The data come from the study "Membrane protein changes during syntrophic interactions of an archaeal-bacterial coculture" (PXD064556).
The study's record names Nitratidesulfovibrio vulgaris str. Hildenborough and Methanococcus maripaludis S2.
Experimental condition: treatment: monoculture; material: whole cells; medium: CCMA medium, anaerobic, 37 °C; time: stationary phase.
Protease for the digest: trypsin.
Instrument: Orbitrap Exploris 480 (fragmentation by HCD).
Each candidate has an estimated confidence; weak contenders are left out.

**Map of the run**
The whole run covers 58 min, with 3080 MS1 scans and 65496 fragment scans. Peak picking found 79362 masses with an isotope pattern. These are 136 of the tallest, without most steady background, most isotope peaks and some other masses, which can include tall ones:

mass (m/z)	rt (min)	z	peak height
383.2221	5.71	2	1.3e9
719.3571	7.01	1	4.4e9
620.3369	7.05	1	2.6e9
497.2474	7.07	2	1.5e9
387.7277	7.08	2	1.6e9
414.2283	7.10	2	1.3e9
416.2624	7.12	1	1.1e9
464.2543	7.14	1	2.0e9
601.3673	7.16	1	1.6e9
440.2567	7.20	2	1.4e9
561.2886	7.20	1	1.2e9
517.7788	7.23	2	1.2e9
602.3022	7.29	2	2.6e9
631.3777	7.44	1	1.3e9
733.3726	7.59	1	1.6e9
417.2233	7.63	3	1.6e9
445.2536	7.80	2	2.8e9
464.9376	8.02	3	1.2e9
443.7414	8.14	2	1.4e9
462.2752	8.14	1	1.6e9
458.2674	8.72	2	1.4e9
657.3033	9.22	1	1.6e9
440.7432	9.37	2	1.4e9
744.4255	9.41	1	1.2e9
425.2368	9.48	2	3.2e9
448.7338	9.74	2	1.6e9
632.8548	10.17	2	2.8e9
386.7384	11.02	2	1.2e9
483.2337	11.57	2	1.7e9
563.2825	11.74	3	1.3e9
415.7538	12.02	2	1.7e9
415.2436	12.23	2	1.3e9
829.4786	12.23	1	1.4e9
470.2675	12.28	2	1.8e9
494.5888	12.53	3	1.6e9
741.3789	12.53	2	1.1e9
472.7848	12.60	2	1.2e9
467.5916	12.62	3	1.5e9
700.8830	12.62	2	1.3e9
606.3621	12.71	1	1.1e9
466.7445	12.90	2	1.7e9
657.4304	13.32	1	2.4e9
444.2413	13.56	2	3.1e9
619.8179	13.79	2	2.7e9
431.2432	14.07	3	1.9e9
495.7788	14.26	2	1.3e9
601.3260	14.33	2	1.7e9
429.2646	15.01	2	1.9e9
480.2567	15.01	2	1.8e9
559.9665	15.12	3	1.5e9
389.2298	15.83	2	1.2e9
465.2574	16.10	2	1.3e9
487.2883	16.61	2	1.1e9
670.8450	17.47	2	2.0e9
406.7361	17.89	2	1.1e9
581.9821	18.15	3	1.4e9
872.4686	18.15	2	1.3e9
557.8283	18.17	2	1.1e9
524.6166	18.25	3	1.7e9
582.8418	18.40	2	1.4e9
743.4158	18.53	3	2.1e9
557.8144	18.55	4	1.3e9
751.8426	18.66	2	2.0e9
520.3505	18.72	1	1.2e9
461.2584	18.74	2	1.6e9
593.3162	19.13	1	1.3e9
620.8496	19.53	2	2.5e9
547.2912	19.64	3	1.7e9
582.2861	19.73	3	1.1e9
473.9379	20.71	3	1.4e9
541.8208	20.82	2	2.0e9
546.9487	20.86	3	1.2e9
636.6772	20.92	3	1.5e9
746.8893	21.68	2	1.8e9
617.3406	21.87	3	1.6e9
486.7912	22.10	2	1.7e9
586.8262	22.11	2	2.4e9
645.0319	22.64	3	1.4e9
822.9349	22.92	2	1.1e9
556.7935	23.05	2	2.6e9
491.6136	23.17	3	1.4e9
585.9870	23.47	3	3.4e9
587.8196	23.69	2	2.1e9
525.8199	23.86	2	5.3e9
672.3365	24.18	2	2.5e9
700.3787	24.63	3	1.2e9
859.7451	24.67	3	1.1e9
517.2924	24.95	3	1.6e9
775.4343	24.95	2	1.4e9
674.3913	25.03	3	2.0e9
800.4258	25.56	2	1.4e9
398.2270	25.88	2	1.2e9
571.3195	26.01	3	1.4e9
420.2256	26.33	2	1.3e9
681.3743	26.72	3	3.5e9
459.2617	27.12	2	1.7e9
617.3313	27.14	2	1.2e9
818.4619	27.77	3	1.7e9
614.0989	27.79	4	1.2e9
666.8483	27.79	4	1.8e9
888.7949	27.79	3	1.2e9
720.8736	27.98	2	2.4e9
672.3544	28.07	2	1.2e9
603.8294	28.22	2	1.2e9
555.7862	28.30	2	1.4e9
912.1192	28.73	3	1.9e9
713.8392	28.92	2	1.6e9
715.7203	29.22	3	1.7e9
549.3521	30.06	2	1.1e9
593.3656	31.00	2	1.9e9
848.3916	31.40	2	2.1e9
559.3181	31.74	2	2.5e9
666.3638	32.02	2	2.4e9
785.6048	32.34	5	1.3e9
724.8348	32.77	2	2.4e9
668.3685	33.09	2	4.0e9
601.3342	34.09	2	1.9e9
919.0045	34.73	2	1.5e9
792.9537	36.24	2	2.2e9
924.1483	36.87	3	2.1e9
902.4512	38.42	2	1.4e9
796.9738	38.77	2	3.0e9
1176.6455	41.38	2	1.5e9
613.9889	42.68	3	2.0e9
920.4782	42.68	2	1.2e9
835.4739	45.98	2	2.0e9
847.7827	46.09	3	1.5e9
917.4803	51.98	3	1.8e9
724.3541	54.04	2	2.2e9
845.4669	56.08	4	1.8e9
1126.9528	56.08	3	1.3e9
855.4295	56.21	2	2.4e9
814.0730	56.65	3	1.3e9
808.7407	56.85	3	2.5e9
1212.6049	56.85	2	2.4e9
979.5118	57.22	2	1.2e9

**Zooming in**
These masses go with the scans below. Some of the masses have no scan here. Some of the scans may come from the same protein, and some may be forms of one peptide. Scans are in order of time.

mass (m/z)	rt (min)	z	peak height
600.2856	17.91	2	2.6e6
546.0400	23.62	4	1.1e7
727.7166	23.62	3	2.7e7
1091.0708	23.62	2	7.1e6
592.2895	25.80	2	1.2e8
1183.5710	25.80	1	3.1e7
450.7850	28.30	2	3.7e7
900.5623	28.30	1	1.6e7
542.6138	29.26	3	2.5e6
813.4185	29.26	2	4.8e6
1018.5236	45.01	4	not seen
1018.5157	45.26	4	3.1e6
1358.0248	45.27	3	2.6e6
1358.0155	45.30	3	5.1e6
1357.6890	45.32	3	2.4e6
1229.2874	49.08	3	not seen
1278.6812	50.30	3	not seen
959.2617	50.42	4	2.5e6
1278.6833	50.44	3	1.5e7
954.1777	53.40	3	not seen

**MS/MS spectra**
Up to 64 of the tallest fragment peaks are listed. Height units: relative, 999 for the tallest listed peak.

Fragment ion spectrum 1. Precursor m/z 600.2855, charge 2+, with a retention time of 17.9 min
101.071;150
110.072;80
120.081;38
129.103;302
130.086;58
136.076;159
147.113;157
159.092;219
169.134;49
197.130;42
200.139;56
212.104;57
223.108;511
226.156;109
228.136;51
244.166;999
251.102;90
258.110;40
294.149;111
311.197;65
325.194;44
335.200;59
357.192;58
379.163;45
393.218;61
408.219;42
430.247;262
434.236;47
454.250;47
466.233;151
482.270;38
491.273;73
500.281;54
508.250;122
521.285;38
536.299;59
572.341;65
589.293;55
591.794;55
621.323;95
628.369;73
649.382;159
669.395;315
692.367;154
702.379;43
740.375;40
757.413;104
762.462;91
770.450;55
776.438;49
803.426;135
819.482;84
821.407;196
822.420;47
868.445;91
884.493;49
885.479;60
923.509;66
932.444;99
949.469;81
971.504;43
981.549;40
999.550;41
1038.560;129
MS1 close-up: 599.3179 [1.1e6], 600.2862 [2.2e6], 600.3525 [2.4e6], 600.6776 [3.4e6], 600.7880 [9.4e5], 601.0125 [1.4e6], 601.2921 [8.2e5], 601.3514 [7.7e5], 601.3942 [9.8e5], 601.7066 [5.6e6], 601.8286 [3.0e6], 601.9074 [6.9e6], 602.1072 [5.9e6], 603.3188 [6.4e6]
Peak assignments: 101.07 (imm(Q)), 129.10 (y1-H2O), 130.09 (y1-NH3), 136.08 (imm(Y)), 147.11 (y1), 223.11 (a2), 251.10 (b2), 294.15 (y2), 379.16 (b3), 393.22 (y3), 466.23 (y8-H2O^2), 508.25 (y4), 621.32 (y5), 628.37 (y6-CH4SO), 692.37 (y6), 757.41 (y7-CH4SO), 821.41 (y7), 932.44 (y8-NH3), 949.47 (y8)
Suggested sequence: SYQEALDVM(ox)K
Match confidence: very strong, 99%
Protein: (5-formylfuran-3-yl)methyl phosphate synthase (mfnB, Q6LZC1)

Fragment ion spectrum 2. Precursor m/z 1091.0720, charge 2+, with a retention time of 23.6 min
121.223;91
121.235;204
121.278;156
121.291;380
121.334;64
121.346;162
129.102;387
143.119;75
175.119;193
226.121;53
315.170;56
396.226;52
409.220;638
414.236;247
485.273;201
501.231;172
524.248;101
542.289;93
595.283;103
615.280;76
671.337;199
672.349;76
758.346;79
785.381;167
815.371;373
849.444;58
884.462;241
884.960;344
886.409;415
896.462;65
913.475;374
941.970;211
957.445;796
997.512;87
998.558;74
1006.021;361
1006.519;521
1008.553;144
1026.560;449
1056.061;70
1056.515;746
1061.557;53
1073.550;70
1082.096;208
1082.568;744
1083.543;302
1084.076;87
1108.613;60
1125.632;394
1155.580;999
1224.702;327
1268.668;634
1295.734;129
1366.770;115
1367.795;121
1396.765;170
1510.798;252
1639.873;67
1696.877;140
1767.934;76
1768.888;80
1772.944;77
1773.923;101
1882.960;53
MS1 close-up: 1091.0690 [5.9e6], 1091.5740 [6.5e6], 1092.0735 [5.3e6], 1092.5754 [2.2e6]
Peak assignments: 143.12 (a2), 175.12 (y1), 396.23 (b4-H2O), 409.22 (y3), 414.24 (b4), 485.27 (b5), 524.25 (y4), 542.29 (b6), 595.28 (y5), 671.34 (b7), 758.35 (y6), 785.38 (b8), 815.37 (y7), 884.46 (y17^2), 884.96 (y17^2 iso1), 886.41 (y8), 913.48 (b9), 941.97 (y18^2), 957.45 (y9), 997.51 (y19-NH3^2), 1006.02 (y19^2), 1006.52 (y19^2 iso1), 1008.55 (b10-H2O), 1026.56 (b10), 1056.52 (y10), 1082.57 (p-NH3^2), 1108.61 (b11-NH3), 1125.63 (b11), 1155.58 (y11), 1224.70 (b12), 1268.67 (y12), 1295.73 (b13), 1366.77 (b14), 1396.77 (y13), 1510.80 (y14), 1696.88 (y16)
Suggested sequence: AVKDAGENKIVVAAGYADAYR
Match confidence: very strong, 99%
Protein: (5-formylfuran-3-yl)methyl phosphate synthase (mfnB, Q6LZC1)

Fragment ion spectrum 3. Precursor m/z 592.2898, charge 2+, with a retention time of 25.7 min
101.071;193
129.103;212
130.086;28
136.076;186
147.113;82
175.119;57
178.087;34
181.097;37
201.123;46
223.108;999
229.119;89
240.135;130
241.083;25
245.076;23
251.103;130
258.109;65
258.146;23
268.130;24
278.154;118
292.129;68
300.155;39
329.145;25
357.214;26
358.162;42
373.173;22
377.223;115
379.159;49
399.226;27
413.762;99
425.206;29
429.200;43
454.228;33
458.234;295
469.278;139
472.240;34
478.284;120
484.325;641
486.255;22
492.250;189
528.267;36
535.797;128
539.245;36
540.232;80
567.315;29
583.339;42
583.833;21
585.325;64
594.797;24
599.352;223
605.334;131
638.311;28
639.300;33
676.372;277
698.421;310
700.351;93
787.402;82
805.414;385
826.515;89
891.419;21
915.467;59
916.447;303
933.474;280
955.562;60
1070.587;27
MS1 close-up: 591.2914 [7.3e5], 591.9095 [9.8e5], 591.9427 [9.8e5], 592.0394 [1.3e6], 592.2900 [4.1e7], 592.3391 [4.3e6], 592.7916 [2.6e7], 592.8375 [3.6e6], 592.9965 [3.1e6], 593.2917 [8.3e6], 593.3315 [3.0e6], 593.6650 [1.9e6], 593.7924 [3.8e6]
Compared with scan 1, the neutral mass is about 15.99 Da lighter. Shared peaks include that scan's b2, b3 and y1. Moved by the same mass: scan 1's y2 to 278.15, y3 to 377.22, y4 to 492.25, y5 to 605.33, y6 to 676.37.
Peak assignments: 101.07 (imm(Q)), 129.10 (y1-H2O), 130.09 (y1-NH3), 136.08 (imm(Y)), 147.11 (y1), 201.12 (internal-LD-CO), 223.11 (a2), 229.12 (internal-LD), 251.10 (b2), 258.11 (internal-QE), 278.15 (y2), 292.13 (internal-YQ), 300.16 (internal-ALD), 329.15 (internal-QEA), 377.22 (y3), 379.16 (b3), 399.23 (internal-ALDV), 429.20 (internal-EALD), 458.23 (y8-H2O^2), 492.25 (y4), 605.33 (y5), 676.37 (y6), 787.40 (y7-H2O), 805.41 (y7), 915.47 (y8-H2O), 916.45 (y8-NH3), 933.47 (y8)
Suggested sequence: SYQEALDVMK
Match confidence: very strong, 99%
Protein: (5-formylfuran-3-yl)methyl phosphate synthase (mfnB, Q6LZC1)

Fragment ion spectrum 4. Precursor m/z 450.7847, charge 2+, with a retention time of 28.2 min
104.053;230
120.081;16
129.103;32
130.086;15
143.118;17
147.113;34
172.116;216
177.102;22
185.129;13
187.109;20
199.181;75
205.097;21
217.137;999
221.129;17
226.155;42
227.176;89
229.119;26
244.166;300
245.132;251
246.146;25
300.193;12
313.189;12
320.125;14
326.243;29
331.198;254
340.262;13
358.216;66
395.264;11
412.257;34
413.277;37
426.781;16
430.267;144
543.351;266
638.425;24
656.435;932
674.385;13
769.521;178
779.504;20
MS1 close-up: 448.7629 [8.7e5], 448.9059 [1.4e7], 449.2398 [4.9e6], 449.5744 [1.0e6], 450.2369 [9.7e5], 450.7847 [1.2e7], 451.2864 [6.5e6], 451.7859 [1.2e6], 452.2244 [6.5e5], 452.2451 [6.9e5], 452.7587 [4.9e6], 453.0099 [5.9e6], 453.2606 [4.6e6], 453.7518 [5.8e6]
Peak assignments: 104.05 (imm(M)), 129.10 (y1-H2O), 130.09 (y1-NH3), 147.11 (y1), 187.11 (internal-VS), 199.18 (internal-IL-CO), 217.14 (a2), 226.16 (y2-H2O), 227.18 (internal-IL), 244.17 (y2), 245.13 (b2), 300.19 (internal-LVS), 313.19 (y3-H2O), 326.24 (internal-LLV), 331.20 (y3), 340.26 (internal-ILL), 358.22 (b3), 412.26 (y4-H2O), 413.28 (internal-LLVS), 430.27 (y4), 543.35 (y5), 638.43 (y6-H2O), 656.44 (y6), 769.52 (y7)
Suggested sequence: MILLVSPK
Match confidence: very strong, 99%
Protein: (5-formylfuran-3-yl)methyl phosphate synthase (mfnB, Q6LZC1)

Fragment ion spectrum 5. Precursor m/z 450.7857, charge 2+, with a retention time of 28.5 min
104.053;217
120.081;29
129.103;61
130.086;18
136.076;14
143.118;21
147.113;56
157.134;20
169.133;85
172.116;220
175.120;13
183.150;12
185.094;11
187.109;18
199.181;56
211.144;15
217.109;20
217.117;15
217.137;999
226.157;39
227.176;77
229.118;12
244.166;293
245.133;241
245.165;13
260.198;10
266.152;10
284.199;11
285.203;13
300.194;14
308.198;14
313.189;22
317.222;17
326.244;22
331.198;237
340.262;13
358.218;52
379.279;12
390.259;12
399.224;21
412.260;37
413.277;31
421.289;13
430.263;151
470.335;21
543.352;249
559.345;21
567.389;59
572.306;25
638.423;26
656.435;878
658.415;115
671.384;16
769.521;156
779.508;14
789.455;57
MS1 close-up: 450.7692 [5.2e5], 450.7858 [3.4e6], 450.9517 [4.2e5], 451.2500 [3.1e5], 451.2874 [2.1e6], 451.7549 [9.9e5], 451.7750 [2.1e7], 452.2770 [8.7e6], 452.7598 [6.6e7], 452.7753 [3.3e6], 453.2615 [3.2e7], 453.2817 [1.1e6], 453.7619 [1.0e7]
Same precursor as scan 4 and at about the same time. Recurring here: that scan's b3, y1, y2, y3, y4, y5, y6 and y7.
Peak assignments: 104.05 (imm(M)), 129.10 (y1-H2O), 130.09 (y1-NH3), 147.11 (y1), 185.09 (internal-SP), 187.11 (internal-VS), 199.18 (internal-IL-CO), 217.14 (a2), 226.16 (y2-H2O), 227.18 (internal-IL), 244.17 (y2), 245.13 (b2), 300.19 (internal-LVS), 313.19 (y3-H2O), 326.24 (internal-LLV), 331.20 (y3), 340.26 (internal-ILL), 358.22 (b3), 412.26 (y4-H2O), 413.28 (internal-LLVS), 430.26 (y4), 543.35 (y5), 638.42 (y6-H2O), 656.44 (y6), 769.52 (y7)
Suggested sequence: MILLVSPK
Match confidence: very strong, 99%
Protein: (5-formylfuran-3-yl)methyl phosphate synthase (mfnB, Q6LZC1)
Likely co-fragmented peptide: LMVEIGIK (2+), giving 260.20 (y2), 317.22 (y3), 559.35 (y5), 658.42 (y6), 789.46 (y7)

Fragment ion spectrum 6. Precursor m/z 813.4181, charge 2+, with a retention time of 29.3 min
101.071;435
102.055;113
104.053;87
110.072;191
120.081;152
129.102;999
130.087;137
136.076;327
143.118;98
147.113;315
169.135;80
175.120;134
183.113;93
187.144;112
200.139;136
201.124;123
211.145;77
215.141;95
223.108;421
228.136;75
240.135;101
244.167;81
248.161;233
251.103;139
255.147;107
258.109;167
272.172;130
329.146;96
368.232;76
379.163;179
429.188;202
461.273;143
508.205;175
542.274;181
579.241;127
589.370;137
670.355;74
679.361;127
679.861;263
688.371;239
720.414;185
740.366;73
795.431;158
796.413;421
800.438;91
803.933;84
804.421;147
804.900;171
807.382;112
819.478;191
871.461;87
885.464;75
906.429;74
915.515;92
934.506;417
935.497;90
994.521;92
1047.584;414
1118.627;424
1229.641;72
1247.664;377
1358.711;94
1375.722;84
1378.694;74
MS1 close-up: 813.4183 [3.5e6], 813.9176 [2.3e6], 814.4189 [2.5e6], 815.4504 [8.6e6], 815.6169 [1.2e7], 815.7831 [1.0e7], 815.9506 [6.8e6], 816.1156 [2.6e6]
Relative to scan 3, the neutral mass is about 442.26 Da heavier. Recurring here: that scan's b2, b3 and y1. Shifted by that mass: that scan's y2 to 720.41 (y6 here), y3 to 819.48 (y7 here), y4 to 934.51 (y8 here), y5 to 1047.58 (y9 here), y6 to 1118.63 (y10 here).
Peak assignments: 101.07 (imm(Q)), 102.06 (imm(E)), 104.05 (imm(M)), 129.10 (y1-H2O), 130.09 (y1-NH3), 136.08 (imm(Y)), 147.11 (y1), 183.11 (internal-VT-H2O), 201.12 (internal-VT), 223.11 (a2), 248.16 (y2), 251.10 (b2), 258.11 (internal-QE), 329.15 (internal-QEA), 379.16 (b3), 461.27 (y4), 508.21 (b4), 579.24 (b5), 589.37 (y5), 679.36 (y12-H2O^2), 679.86 (y12-NH3^2), 688.37 (y12^2), 720.41 (y6), 740.37 (b13^2), 804.42 (p-H2O^2), 804.90 (p-NH3^2), 819.48 (y7), 906.43 (b8), 934.51 (y8), 1047.58 (y9), 1118.63 (y10), 1229.64 (y11-H2O), 1247.66 (y11), 1358.71 (y12-NH3), 1375.72 (y12), 1378.69 (b12)
Suggested sequence: SYQEALDVMKNVTK
Match confidence: very strong, 99%
Protein: (5-formylfuran-3-yl)methyl phosphate synthase (mfnB, Q6LZC1)

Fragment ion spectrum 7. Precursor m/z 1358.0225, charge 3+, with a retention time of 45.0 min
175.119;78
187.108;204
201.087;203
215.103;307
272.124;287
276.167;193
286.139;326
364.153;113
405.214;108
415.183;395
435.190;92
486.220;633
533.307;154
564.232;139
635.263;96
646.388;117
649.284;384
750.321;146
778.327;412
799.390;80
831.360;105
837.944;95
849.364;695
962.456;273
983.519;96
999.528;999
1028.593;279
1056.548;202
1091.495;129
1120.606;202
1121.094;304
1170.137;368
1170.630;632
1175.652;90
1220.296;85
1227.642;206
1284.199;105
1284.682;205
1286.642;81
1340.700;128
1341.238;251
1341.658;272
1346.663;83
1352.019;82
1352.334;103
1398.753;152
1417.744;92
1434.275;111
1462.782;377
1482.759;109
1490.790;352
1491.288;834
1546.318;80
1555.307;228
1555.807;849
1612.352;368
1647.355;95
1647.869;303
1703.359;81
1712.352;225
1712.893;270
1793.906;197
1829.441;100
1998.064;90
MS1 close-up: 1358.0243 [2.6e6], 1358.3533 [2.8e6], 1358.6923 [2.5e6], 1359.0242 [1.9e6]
Peak assignments: 175.12 (y1), 187.11 (a2), 201.09 (internal-AE), 215.10 (b2), 272.12 (internal-AEA), 276.17 (y2), 286.14 (b3), 364.15 (internal-EAY), 405.21 (y3), 415.18 (b4), 435.19 (internal-AEAY), 486.22 (b5), 533.31 (y4), 646.39 (y5), 649.28 (b6), 778.33 (b7), 831.36 (b8-H2O), 837.94 (y15^2), 849.36 (b8), 962.46 (b9), 999.53 (y18^2), 1028.59 (y8), 1091.50 (b10), 1121.09 (y20^2), 1170.63 (y21^2), 1175.65 (y9), 1284.68 (y23^2), 1341.24 (y24^2), 1352.02 (p-H2O^3), 1352.33 (p-NH3^3), 1398.75 (y25^2), 1417.74 (y12), 1434.28 (y26^2), 1462.78 (y27^2), 1482.76 (y28-NH3^2), 1491.29 (y28^2), 1555.81 (y29^2), 1612.35 (y30^2), 1647.87 (y31^2), 1703.36 (y32-H2O^2), 1712.35 (y32^2), 1793.91 (y33^2), 1829.44 (y34^2), 1998.06 (y18)
Suggested sequence: DVAEAYEAIEGGADIIDVKN(deam)PPEGSLGANFPWVIKETR
Match confidence: weak, 40%
Protein: (5-formylfuran-3-yl)methyl phosphate synthase (mfnB, Q6LZC1), if the peptide is right

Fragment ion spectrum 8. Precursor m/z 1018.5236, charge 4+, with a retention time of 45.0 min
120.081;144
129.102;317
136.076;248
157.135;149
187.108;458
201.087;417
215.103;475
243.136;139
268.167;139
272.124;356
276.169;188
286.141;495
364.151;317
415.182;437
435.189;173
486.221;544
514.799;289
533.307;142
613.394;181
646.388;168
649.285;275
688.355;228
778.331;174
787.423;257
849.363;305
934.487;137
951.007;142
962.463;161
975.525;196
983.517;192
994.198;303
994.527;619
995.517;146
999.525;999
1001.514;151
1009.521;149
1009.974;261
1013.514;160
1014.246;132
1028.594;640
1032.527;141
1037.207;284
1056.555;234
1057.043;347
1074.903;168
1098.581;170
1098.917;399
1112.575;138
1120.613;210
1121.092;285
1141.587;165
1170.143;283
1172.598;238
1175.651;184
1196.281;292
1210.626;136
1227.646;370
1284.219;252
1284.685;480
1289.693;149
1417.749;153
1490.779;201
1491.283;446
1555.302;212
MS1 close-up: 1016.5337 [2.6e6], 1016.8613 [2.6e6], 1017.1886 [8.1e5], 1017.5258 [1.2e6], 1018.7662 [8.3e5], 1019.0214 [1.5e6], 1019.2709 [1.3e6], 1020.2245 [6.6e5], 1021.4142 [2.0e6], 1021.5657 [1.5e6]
Peak assignments: 120.08 (imm(F)), 136.08 (imm(Y)), 187.11 (a2), 201.09 (internal-AE), 215.10 (b2), 243.14 (internal-IE), 272.12 (internal-AEA), 276.17 (y2), 286.14 (b3), 364.15 (internal-EAY), 415.18 (b4), 435.19 (internal-AEAY), 486.22 (b5), 514.80 (y8^2), 533.31 (y4), 646.39 (y5), 649.29 (b6), 778.33 (b7), 849.36 (b8), 951.01 (y17^2), 962.46 (b9), 994.20 (y28^3), 994.53 (y28^3 iso1), 999.53 (y18^2), 1014.25 (p-NH3^4), 1028.59 (y8), 1037.21 (y29^3), 1056.56 (y19^2), 1074.90 (y30^3), 1098.58 (y31^3), 1098.92 (y31^3 iso1), 1120.61 (y20^2), 1141.59 (y32^3), 1170.14 (y21^2), 1175.65 (y9), 1227.65 (y22^2), 1289.69 (y10), 1417.75 (y12), 1490.78 (y28^2), 1491.28 (y28^2 iso1), 1555.30 (y29^2)
Suggested sequence: DVAEAYEAIEGGADIIDVKNPPEGSLGANFPWVIKETR
Match confidence: very strong, 99%
Protein: (5-formylfuran-3-yl)methyl phosphate synthase (mfnB, Q6LZC1)

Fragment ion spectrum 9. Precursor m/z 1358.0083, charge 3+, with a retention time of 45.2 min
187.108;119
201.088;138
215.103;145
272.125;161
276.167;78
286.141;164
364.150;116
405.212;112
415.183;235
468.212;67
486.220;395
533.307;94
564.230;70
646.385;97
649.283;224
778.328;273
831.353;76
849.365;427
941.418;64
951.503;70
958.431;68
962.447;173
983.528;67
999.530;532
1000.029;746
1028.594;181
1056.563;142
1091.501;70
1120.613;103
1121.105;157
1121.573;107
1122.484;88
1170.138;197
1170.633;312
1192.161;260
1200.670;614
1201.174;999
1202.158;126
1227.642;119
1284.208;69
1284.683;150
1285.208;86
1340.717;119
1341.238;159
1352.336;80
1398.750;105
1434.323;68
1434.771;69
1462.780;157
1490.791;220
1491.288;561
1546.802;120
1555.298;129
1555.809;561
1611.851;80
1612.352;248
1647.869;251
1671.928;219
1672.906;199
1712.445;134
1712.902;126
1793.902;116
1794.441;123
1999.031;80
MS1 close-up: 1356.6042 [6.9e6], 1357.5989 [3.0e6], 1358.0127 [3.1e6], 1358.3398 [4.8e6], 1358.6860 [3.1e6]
Compared with scan 8, this peptide measures about 0.94 Da heavier. The peaks in common include that scan's b6, b7, b8, b9, y2, y4, y5 and y8. Moved by the same mass, divided by the ion's charge: that scan's y20^2 to 1121.11, y21^2 to 1170.63.
Peak assignments: 187.11 (a2), 201.09 (internal-AE), 215.10 (b2), 272.13 (internal-AEA), 276.17 (y2), 286.14 (b3), 364.15 (internal-EAY), 405.21 (y3), 415.18 (b4), 468.21 (b5-H2O), 486.22 (b5), 533.31 (y4), 646.39 (y5), 649.28 (b6), 778.33 (b7), 831.35 (b8-H2O), 849.37 (b8), 951.50 (y17^2), 962.45 (b9), 1000.03 (y18^2), 1028.59 (y8), 1091.50 (b10), 1121.11 (y20^2), 1170.63 (y21^2), 1284.68 (y23^2), 1341.24 (y24^2), 1352.34 (p-NH3^3), 1398.75 (y25^2), 1462.78 (y27^2), 1491.29 (y28^2), 1546.80 (y29-H2O^2), 1555.81 (y29^2), 1612.35 (y30^2), 1647.87 (y31^2), 1793.90 (y33^2), 1999.03 (y18)
Suggested sequence: DVAEAYEAIEGGADIIDVKNPPEGSLGAN(deam)FPWVIKETR
Match confidence: moderate, 65%
Close rivals: DVAEAYEAIEGGADIIDVKN(deam)PPEGSLGANFPWVIKETR (very weak, 15%)
Protein: (5-formylfuran-3-yl)methyl phosphate synthase (mfnB, Q6LZC1), if the peptide is right

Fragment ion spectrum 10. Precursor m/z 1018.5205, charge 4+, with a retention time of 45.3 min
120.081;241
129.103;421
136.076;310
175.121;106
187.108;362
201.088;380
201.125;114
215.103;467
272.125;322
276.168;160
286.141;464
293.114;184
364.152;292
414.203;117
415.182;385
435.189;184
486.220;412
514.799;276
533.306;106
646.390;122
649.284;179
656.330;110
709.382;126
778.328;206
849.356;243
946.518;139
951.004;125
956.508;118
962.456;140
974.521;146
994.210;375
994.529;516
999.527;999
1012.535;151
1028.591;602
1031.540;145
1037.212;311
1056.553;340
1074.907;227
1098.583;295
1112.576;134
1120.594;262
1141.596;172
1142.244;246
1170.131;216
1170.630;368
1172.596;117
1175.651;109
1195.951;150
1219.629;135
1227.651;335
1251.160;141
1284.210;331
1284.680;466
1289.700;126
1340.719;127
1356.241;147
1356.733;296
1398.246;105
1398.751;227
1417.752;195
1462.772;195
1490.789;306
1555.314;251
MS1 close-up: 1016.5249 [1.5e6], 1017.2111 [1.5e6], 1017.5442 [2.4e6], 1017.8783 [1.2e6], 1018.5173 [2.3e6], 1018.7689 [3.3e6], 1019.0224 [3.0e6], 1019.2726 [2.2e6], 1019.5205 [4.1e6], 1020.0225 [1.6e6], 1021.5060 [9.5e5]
Same precursor as scan 8 and at about the same time. The peaks in common include that scan's y21^2, y22^2, y28^2, y29^2, y29^3, y30^3, y31^3 and y32^3.
Peak assignments: 120.08 (imm(F)), 136.08 (imm(Y)), 175.12 (y1), 187.11 (a2), 201.09 (internal-AE), 201.13 (internal-SL), 215.10 (b2), 272.13 (internal-AEA), 276.17 (y2), 286.14 (b3), 293.11 (internal-YE), 364.15 (internal-EAY), 415.18 (b4), 435.19 (internal-AEAY), 486.22 (b5), 514.80 (y8^2), 533.31 (y4), 646.39 (y5), 649.28 (b6), 709.38 (y12^2), 778.33 (b7), 849.36 (b8), 951.00 (y17^2), 962.46 (b9), 999.53 (y18^2), 1028.59 (y8), 1037.21 (y29^3), 1056.55 (y19^2), 1074.91 (y30^3), 1098.58 (y31^3), 1120.59 (y20^2), 1141.60 (y32^3), 1170.13 (y21^2), 1170.63 (y21^2 iso1), 1175.65 (y9), 1195.95 (y33^3), 1219.63 (y34^3), 1227.65 (y22^2), 1289.70 (y10), 1340.72 (y24^2), 1398.25 (y25^2), 1398.75 (y25^2 iso1), 1417.75 (y12), 1490.79 (y28^2), 1555.31 (y29^2)
Suggested sequence: DVAEAYEAIEGGADIIDVKNPPEGSLGANFPWVIKETR
Match confidence: very strong, 99%
Protein: (5-formylfuran-3-yl)methyl phosphate synthase (mfnB, Q6LZC1)

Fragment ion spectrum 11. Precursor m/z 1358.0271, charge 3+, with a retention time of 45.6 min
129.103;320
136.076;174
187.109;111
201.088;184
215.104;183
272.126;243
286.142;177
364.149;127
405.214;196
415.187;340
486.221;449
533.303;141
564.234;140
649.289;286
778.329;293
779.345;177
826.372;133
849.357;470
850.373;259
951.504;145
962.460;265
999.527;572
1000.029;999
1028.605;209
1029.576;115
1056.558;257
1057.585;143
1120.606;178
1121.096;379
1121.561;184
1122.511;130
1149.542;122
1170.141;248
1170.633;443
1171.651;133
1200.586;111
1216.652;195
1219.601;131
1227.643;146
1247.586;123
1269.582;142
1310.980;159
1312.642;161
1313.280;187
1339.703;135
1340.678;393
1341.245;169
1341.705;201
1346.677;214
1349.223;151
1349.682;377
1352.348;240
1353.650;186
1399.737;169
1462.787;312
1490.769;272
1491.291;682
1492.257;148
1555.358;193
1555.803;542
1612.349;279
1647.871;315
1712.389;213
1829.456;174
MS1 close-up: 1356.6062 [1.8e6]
Relative to scan 8, the neutral mass is about 0.99 Da heavier. Shared peaks include scan 8's b4, b5, b6, b7, b8, b9, y4 and y8. Shifted by that mass, divided by the ion's charge: that scan's y17^2 to 951.50, y18^2 to 1000.03, y20^2 to 1121.10, y21^2 to 1170.63, y28^2 to 1491.29.
Peak assignments: 136.08 (imm(Y)), 187.11 (a2), 201.09 (internal-AE), 215.10 (b2), 272.13 (internal-AEA), 286.14 (b3), 405.21 (y3), 415.19 (b4), 486.22 (b5), 533.30 (y4), 649.29 (b6), 778.33 (b7), 849.36 (b8), 951.50 (y17^2), 962.46 (b9), 1000.03 (y18^2), 1028.61 (y8), 1121.10 (y20^2), 1170.63 (y21^2), 1341.25 (y24^2), 1352.35 (p-NH3^3), 1462.79 (y27^2), 1491.29 (y28^2), 1555.80 (y29^2), 1612.35 (y30^2), 1647.87 (y31^2), 1712.39 (y32^2), 1829.46 (y34^2)
Suggested sequence: DVAEAYEAIEGGADIIDVKNPPEGSLGAN(deam)FPWVIKETR
Match confidence: weak, 60%
Protein: (5-formylfuran-3-yl)methyl phosphate synthase (mfnB, Q6LZC1), if the peptide is right

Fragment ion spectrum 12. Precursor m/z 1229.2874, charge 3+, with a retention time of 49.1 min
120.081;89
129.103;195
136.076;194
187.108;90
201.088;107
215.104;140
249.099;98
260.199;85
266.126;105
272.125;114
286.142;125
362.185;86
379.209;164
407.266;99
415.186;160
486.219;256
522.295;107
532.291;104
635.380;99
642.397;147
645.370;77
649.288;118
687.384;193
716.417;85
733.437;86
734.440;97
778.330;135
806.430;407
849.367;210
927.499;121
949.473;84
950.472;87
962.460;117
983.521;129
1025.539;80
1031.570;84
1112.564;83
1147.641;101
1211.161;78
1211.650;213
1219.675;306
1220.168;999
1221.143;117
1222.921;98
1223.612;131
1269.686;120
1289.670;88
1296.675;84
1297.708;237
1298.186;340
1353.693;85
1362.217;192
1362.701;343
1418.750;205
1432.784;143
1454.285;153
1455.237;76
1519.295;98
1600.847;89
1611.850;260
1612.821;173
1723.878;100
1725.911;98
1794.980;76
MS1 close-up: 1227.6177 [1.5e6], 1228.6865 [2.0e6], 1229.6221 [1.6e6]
Peak assignments: 120.08 (imm(F)), 129.10 (y1-H2O), 136.08 (imm(Y)), 187.11 (a2), 215.10 (b2), 260.20 (y2), 272.13 (internal-AEA), 286.14 (b3), 415.19 (b4), 486.22 (b5), 642.40 (y5), 649.29 (b6), 778.33 (b7), 806.43 (y15^2), 849.37 (b8), 927.50 (y17^2), 962.46 (b9), 1025.54 (y19-H2O^2), 1031.57 (y9), 1147.64 (y21^2), 1297.71 (y25^2), 1353.69 (y26-NH3^2), 1362.22 (y26^2), 1418.75 (y27^2), 1454.29 (y28^2), 1611.85 (y15), 1725.91 (y16)
Suggested sequence: DVAEAYEAIEGGADIIDVKNPPEGSLGANFPWVIK with an M+1 precursor
Match confidence: strong, 90%
Protein: (5-formylfuran-3-yl)methyl phosphate synthase (mfnB, Q6LZC1)

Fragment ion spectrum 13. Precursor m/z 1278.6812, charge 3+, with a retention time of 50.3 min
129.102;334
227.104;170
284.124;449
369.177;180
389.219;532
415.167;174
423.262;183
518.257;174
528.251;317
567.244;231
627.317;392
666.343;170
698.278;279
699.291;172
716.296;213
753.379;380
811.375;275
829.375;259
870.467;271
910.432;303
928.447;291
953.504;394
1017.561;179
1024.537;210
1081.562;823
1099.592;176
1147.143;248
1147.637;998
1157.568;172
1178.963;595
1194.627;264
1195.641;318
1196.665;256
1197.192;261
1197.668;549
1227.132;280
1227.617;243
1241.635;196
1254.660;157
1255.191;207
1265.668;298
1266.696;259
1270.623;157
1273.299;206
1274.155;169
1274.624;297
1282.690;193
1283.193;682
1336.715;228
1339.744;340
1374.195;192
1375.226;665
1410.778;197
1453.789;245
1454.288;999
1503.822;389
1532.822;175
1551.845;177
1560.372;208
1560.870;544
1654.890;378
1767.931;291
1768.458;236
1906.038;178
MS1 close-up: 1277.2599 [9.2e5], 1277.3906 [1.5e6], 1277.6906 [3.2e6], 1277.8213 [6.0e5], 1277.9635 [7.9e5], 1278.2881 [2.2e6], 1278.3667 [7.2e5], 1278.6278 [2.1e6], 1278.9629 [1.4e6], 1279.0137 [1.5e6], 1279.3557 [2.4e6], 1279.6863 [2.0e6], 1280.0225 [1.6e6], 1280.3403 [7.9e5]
Peak assignments: 129.10 (y1-H2O), 284.12 (b3-H2O), 369.18 (internal-GDVP), 389.22 (internal-PYK), 415.17 (internal-PEGM), 423.26 (y3), 528.25 (internal-PEGML), 567.24 (b6-H2O), 627.32 (internal-PEGMLV), 666.34 (y6), 698.28 (b7-H2O), 716.30 (b7), 753.38 (y7), 811.38 (b8-H2O), 829.38 (b8), 910.43 (b9-H2O), 928.45 (b9), 953.50 (y9), 1024.54 (y10), 1081.56 (y11), 1147.14 (y23^2), 1157.57 (b12), 1194.63 (y12), 1195.64 (y12 iso1), 1196.67 (y24^2), 1265.67 (y13), 1270.62 (b13), 1274.16 (y26-NH3^2), 1282.69 (y26^2), 1336.72 (y14), 1453.79 (y30^2), 1532.82 (y16-H2O)
Suggested sequence: EATPEGMLVSAAIGDVPYKPGTVTLAALGATVSGADYIK
Match confidence: strong, 90%
Protein: (5-formylfuran-3-yl)methyl phosphate synthase (mfnB, Q6LZC1)

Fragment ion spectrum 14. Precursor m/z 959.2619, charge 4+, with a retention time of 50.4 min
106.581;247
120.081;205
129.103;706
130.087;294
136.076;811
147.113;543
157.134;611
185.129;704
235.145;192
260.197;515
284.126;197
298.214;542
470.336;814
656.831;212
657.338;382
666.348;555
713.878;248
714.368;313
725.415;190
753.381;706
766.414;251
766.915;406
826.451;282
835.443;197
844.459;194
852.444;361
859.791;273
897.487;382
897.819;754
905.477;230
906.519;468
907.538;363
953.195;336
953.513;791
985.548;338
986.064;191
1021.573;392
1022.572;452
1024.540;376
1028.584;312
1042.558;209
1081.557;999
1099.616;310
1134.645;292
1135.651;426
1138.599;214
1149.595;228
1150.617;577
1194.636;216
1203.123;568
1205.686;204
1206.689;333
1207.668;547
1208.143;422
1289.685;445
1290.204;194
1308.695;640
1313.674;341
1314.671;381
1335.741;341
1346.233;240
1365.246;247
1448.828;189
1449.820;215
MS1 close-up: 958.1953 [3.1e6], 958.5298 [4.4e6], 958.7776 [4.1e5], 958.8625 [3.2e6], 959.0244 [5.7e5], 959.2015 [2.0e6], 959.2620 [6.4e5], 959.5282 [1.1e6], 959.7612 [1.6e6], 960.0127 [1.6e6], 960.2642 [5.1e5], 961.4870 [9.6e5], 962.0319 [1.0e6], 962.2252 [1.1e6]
The same neutral mass as scan 13, at another charge and at about the same time. Recurring here: scan 13's y6, y7, y9, y10, y11 and y12.
Peak assignments: 129.10 (y1-H2O), 130.09 (y1-NH3), 136.08 (imm(Y)), 147.11 (y1), 260.20 (y2), 284.13 (b3-H2O), 666.35 (y6), 725.42 (y15^2), 753.38 (y7), 766.92 (y16-H2O^2), 852.44 (y8), 953.51 (y9), 1024.54 (y10), 1081.56 (y11), 1138.60 (y23-NH3^2), 1194.64 (y12), 1449.82 (y15)
Suggested sequence: EATPEGMLVSAAIGDVPYKPGTVTLAALGATVSGADYIK
Match confidence: strong, 90%
Protein: (5-formylfuran-3-yl)methyl phosphate synthase (mfnB, Q6LZC1)
Likely co-fragmented peptide: AILYNSKDPFYILEALDGHLEPILK (3+), giving 185.13 (b2), 298.21 (b3), 470.34 (y4), 905.48 (b8), 1021.57 (y9), 1149.60 (b10), 1205.69 (y11)

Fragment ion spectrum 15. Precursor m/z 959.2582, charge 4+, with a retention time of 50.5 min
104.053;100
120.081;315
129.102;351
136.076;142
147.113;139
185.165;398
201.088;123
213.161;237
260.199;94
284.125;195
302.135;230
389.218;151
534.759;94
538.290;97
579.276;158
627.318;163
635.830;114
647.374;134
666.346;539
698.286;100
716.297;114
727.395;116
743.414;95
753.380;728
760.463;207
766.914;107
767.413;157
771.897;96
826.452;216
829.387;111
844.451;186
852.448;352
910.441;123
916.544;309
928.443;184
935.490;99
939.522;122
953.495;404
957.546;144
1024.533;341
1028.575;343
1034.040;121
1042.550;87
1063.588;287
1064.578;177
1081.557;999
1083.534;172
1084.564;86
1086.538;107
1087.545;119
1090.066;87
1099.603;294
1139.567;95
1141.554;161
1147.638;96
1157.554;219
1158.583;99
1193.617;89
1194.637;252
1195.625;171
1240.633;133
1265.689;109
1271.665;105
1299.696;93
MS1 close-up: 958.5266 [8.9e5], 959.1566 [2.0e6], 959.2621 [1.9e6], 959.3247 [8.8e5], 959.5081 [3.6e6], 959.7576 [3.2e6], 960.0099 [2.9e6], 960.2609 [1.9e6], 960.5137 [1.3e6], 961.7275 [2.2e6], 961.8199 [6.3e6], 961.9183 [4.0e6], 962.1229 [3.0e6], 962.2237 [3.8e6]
Same precursor as scan 14 and at about the same time. The peaks in common include scan 14's y2, y6, y7, y8, y9, y10, y11 and y12.
Peak assignments: 104.05 (imm(M)), 129.10 (y1-H2O), 136.08 (imm(Y)), 147.11 (y1), 185.17 (internal-LV-CO), 201.09 (b2), 213.16 (internal-LV), 260.20 (y2), 284.13 (b3-H2O), 302.14 (b3), 389.22 (internal-PYK), 538.29 (y4), 627.32 (internal-PEGMLV), 666.35 (y6), 698.29 (b7-H2O), 716.30 (b7), 753.38 (y7), 766.91 (y16-H2O^2), 767.41 (y16-NH3^2), 829.39 (b8), 852.45 (y8), 910.44 (b9-H2O), 928.44 (b9), 935.49 (y9-H2O), 953.50 (y9), 1024.53 (y10), 1081.56 (y11), 1157.55 (b12), 1194.64 (y12), 1240.63 (b25-H2O^2), 1265.69 (y13)
Suggested sequence: EATPEGMLVSAAIGDVPYKPGTVTLAALGATVSGADYIK
Match confidence: strong, 90%
Protein: (5-formylfuran-3-yl)methyl phosphate synthase (mfnB, Q6LZC1)

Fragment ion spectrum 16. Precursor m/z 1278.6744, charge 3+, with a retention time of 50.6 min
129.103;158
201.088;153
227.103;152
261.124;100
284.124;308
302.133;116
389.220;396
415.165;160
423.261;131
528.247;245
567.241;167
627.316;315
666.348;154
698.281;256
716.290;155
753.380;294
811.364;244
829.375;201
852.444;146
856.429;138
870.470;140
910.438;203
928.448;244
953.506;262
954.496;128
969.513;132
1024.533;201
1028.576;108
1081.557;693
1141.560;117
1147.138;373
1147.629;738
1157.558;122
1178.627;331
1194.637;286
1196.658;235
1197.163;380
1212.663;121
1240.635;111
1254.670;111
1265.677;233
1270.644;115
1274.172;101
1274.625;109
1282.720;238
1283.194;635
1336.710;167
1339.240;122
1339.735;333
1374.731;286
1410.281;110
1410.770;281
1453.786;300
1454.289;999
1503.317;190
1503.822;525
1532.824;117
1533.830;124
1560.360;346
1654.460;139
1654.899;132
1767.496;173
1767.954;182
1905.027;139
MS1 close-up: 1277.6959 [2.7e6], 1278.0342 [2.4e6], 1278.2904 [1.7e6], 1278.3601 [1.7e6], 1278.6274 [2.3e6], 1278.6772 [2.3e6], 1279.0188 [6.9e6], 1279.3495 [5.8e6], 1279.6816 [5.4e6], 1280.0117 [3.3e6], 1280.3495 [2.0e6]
Same neutral mass as scan 15, in a different charge state and at about the same time. Shared peaks include scan 15's y6, y7, y8, y9, y10, y11, y12 and y13.
Peak assignments: 129.10 (y1-H2O), 201.09 (b2), 227.10 (internal-PE), 261.12 (internal-PY), 284.12 (b3-H2O), 302.13 (b3), 389.22 (internal-PYK), 415.17 (internal-PEGM), 423.26 (y3), 528.25 (internal-PEGML), 567.24 (b6-H2O), 627.32 (internal-PEGMLV), 666.35 (y6), 698.28 (b7-H2O), 716.29 (b7), 753.38 (y7), 811.36 (b8-H2O), 829.38 (b8), 852.44 (y8), 910.44 (b9-H2O), 928.45 (b9), 953.51 (y9), 1024.53 (y10), 1081.56 (y11), 1147.14 (y23^2), 1157.56 (b12), 1194.64 (y12), 1196.66 (y24^2), 1197.16 (y24^2 iso1), 1240.64 (b25-H2O^2), 1265.68 (y13), 1270.64 (b13), 1274.17 (y26-NH3^2), 1336.71 (y14), 1339.24 (y27^2), 1339.74 (y27^2 iso1), 1374.73 (y28^2), 1410.28 (y29^2), 1453.79 (y30^2), 1454.29 (y30^2 iso1), 1503.32 (y31^2), 1503.82 (y31^2 iso1), 1532.82 (y16-H2O), 1533.83 (y16-NH3), 1905.03 (y20)
Suggested sequence: EATPEGMLVSAAIGDVPYKPGTVTLAALGATVSGADYIK
Match confidence: very strong, 99%
Protein: (5-formylfuran-3-yl)methyl phosphate synthase (mfnB, Q6LZC1)

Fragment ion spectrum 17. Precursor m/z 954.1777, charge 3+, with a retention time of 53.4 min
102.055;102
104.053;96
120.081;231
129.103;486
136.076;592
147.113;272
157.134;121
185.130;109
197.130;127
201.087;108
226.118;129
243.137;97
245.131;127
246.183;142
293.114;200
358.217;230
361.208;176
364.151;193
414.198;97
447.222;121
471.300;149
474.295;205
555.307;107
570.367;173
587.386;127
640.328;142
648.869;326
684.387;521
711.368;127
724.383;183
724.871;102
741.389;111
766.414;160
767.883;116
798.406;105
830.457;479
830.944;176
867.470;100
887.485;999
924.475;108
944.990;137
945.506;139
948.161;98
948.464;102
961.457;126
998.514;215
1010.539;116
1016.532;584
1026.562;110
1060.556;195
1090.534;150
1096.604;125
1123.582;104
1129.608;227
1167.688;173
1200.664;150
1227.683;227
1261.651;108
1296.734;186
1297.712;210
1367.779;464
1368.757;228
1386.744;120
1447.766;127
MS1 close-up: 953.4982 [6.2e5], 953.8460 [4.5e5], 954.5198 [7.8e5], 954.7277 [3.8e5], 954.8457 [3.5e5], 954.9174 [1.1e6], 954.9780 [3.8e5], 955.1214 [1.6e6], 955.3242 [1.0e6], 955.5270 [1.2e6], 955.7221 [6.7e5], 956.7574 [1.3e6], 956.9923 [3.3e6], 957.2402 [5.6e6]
Peak assignments: 102.06 (imm(E)), 104.05 (imm(M)), 129.10 (y1-H2O), 136.08 (imm(Y)), 147.11 (y1), 157.13 (internal-AI-CO), 185.13 (internal-AI), 201.09 (internal-AE), 243.14 (internal-IE), 245.13 (b2), 246.18 (y2), 293.11 (internal-YE), 358.22 (b3), 361.21 (y3), 364.15 (internal-EAY), 471.30 (b4), 474.30 (y4), 570.37 (b5), 587.39 (y5), 648.87 (b12^2), 684.39 (b13^2), 830.46 (y8), 887.49 (y9), 948.16 (p-NH3^3), 998.51 (y10-H2O), 1016.53 (y10), 1129.61 (y11), 1167.69 (b11), 1200.66 (y12), 1296.73 (b12), 1367.78 (b13)
Suggested sequence: MILLVSPKDVAEAYEAIEGGADIIDVK with an M+1 precursor
Match confidence: very strong, 99%
Protein: (5-formylfuran-3-yl)methyl phosphate synthase (mfnB, Q6LZC1)

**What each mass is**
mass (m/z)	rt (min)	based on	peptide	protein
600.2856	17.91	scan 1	SYQEALDVM(ox)K	mfnB
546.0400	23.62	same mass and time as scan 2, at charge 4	AVKDAGENKIVVAAGYADAYR	mfnB
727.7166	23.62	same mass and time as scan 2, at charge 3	AVKDAGENKIVVAAGYADAYR	mfnB
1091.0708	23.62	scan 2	AVKDAGENKIVVAAGYADAYR	mfnB
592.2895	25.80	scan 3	SYQEALDVMK	mfnB
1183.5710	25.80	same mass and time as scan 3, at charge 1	SYQEALDVMK	mfnB
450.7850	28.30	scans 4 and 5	MILLVSPK	mfnB
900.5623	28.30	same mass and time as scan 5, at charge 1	MILLVSPK	mfnB
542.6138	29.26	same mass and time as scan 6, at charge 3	SYQEALDVMKNVTK	mfnB
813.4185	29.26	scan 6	SYQEALDVMKNVTK	mfnB
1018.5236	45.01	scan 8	DVAEAYEAIEGGADIIDVKNPPEGSLGANFPWVIKETR	mfnB
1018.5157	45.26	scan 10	DVAEAYEAIEGGADIIDVKNPPEGSLGANFPWVIKETR	mfnB
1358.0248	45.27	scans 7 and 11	DVAEAYEAIEGGADIIDVKNPPEGSLGAN(deam)FPWVIKETR (uncertain)	mfnB, if the peptide is right
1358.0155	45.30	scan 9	DVAEAYEAIEGGADIIDVKNPPEGSLGAN(deam)FPWVIKETR (uncertain)	mfnB, if the peptide is right
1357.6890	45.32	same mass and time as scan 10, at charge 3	DVAEAYEAIEGGADIIDVKNPPEGSLGANFPWVIKETR	mfnB
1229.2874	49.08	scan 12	DVAEAYEAIEGGADIIDVKNPPEGSLGANFPWVIK with an M+1 precursor	mfnB
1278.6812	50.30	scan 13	EATPEGMLVSAAIGDVPYKPGTVTLAALGATVSGADYIK	mfnB
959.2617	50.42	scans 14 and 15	EATPEGMLVSAAIGDVPYKPGTVTLAALGATVSGADYIK	mfnB
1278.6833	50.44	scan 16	EATPEGMLVSAAIGDVPYKPGTVTLAALGATVSGADYIK	mfnB
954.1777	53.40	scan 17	MILLVSPKDVAEAYEAIEGGADIIDVK with an M+1 precursor	mfnB

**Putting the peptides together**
- Scans 1, 2, 3, 4, 5, 6, 8, 10, 12, 13, 14, 15, 16 and 17: 8 peptides of (5-formylfuran-3-yl)methyl phosphate synthase (mfnB, Q6LZC1). These scans cover residues 1-85 and 93-127 of its 236 residues. Scans 7, 9 and 11 may belong here too.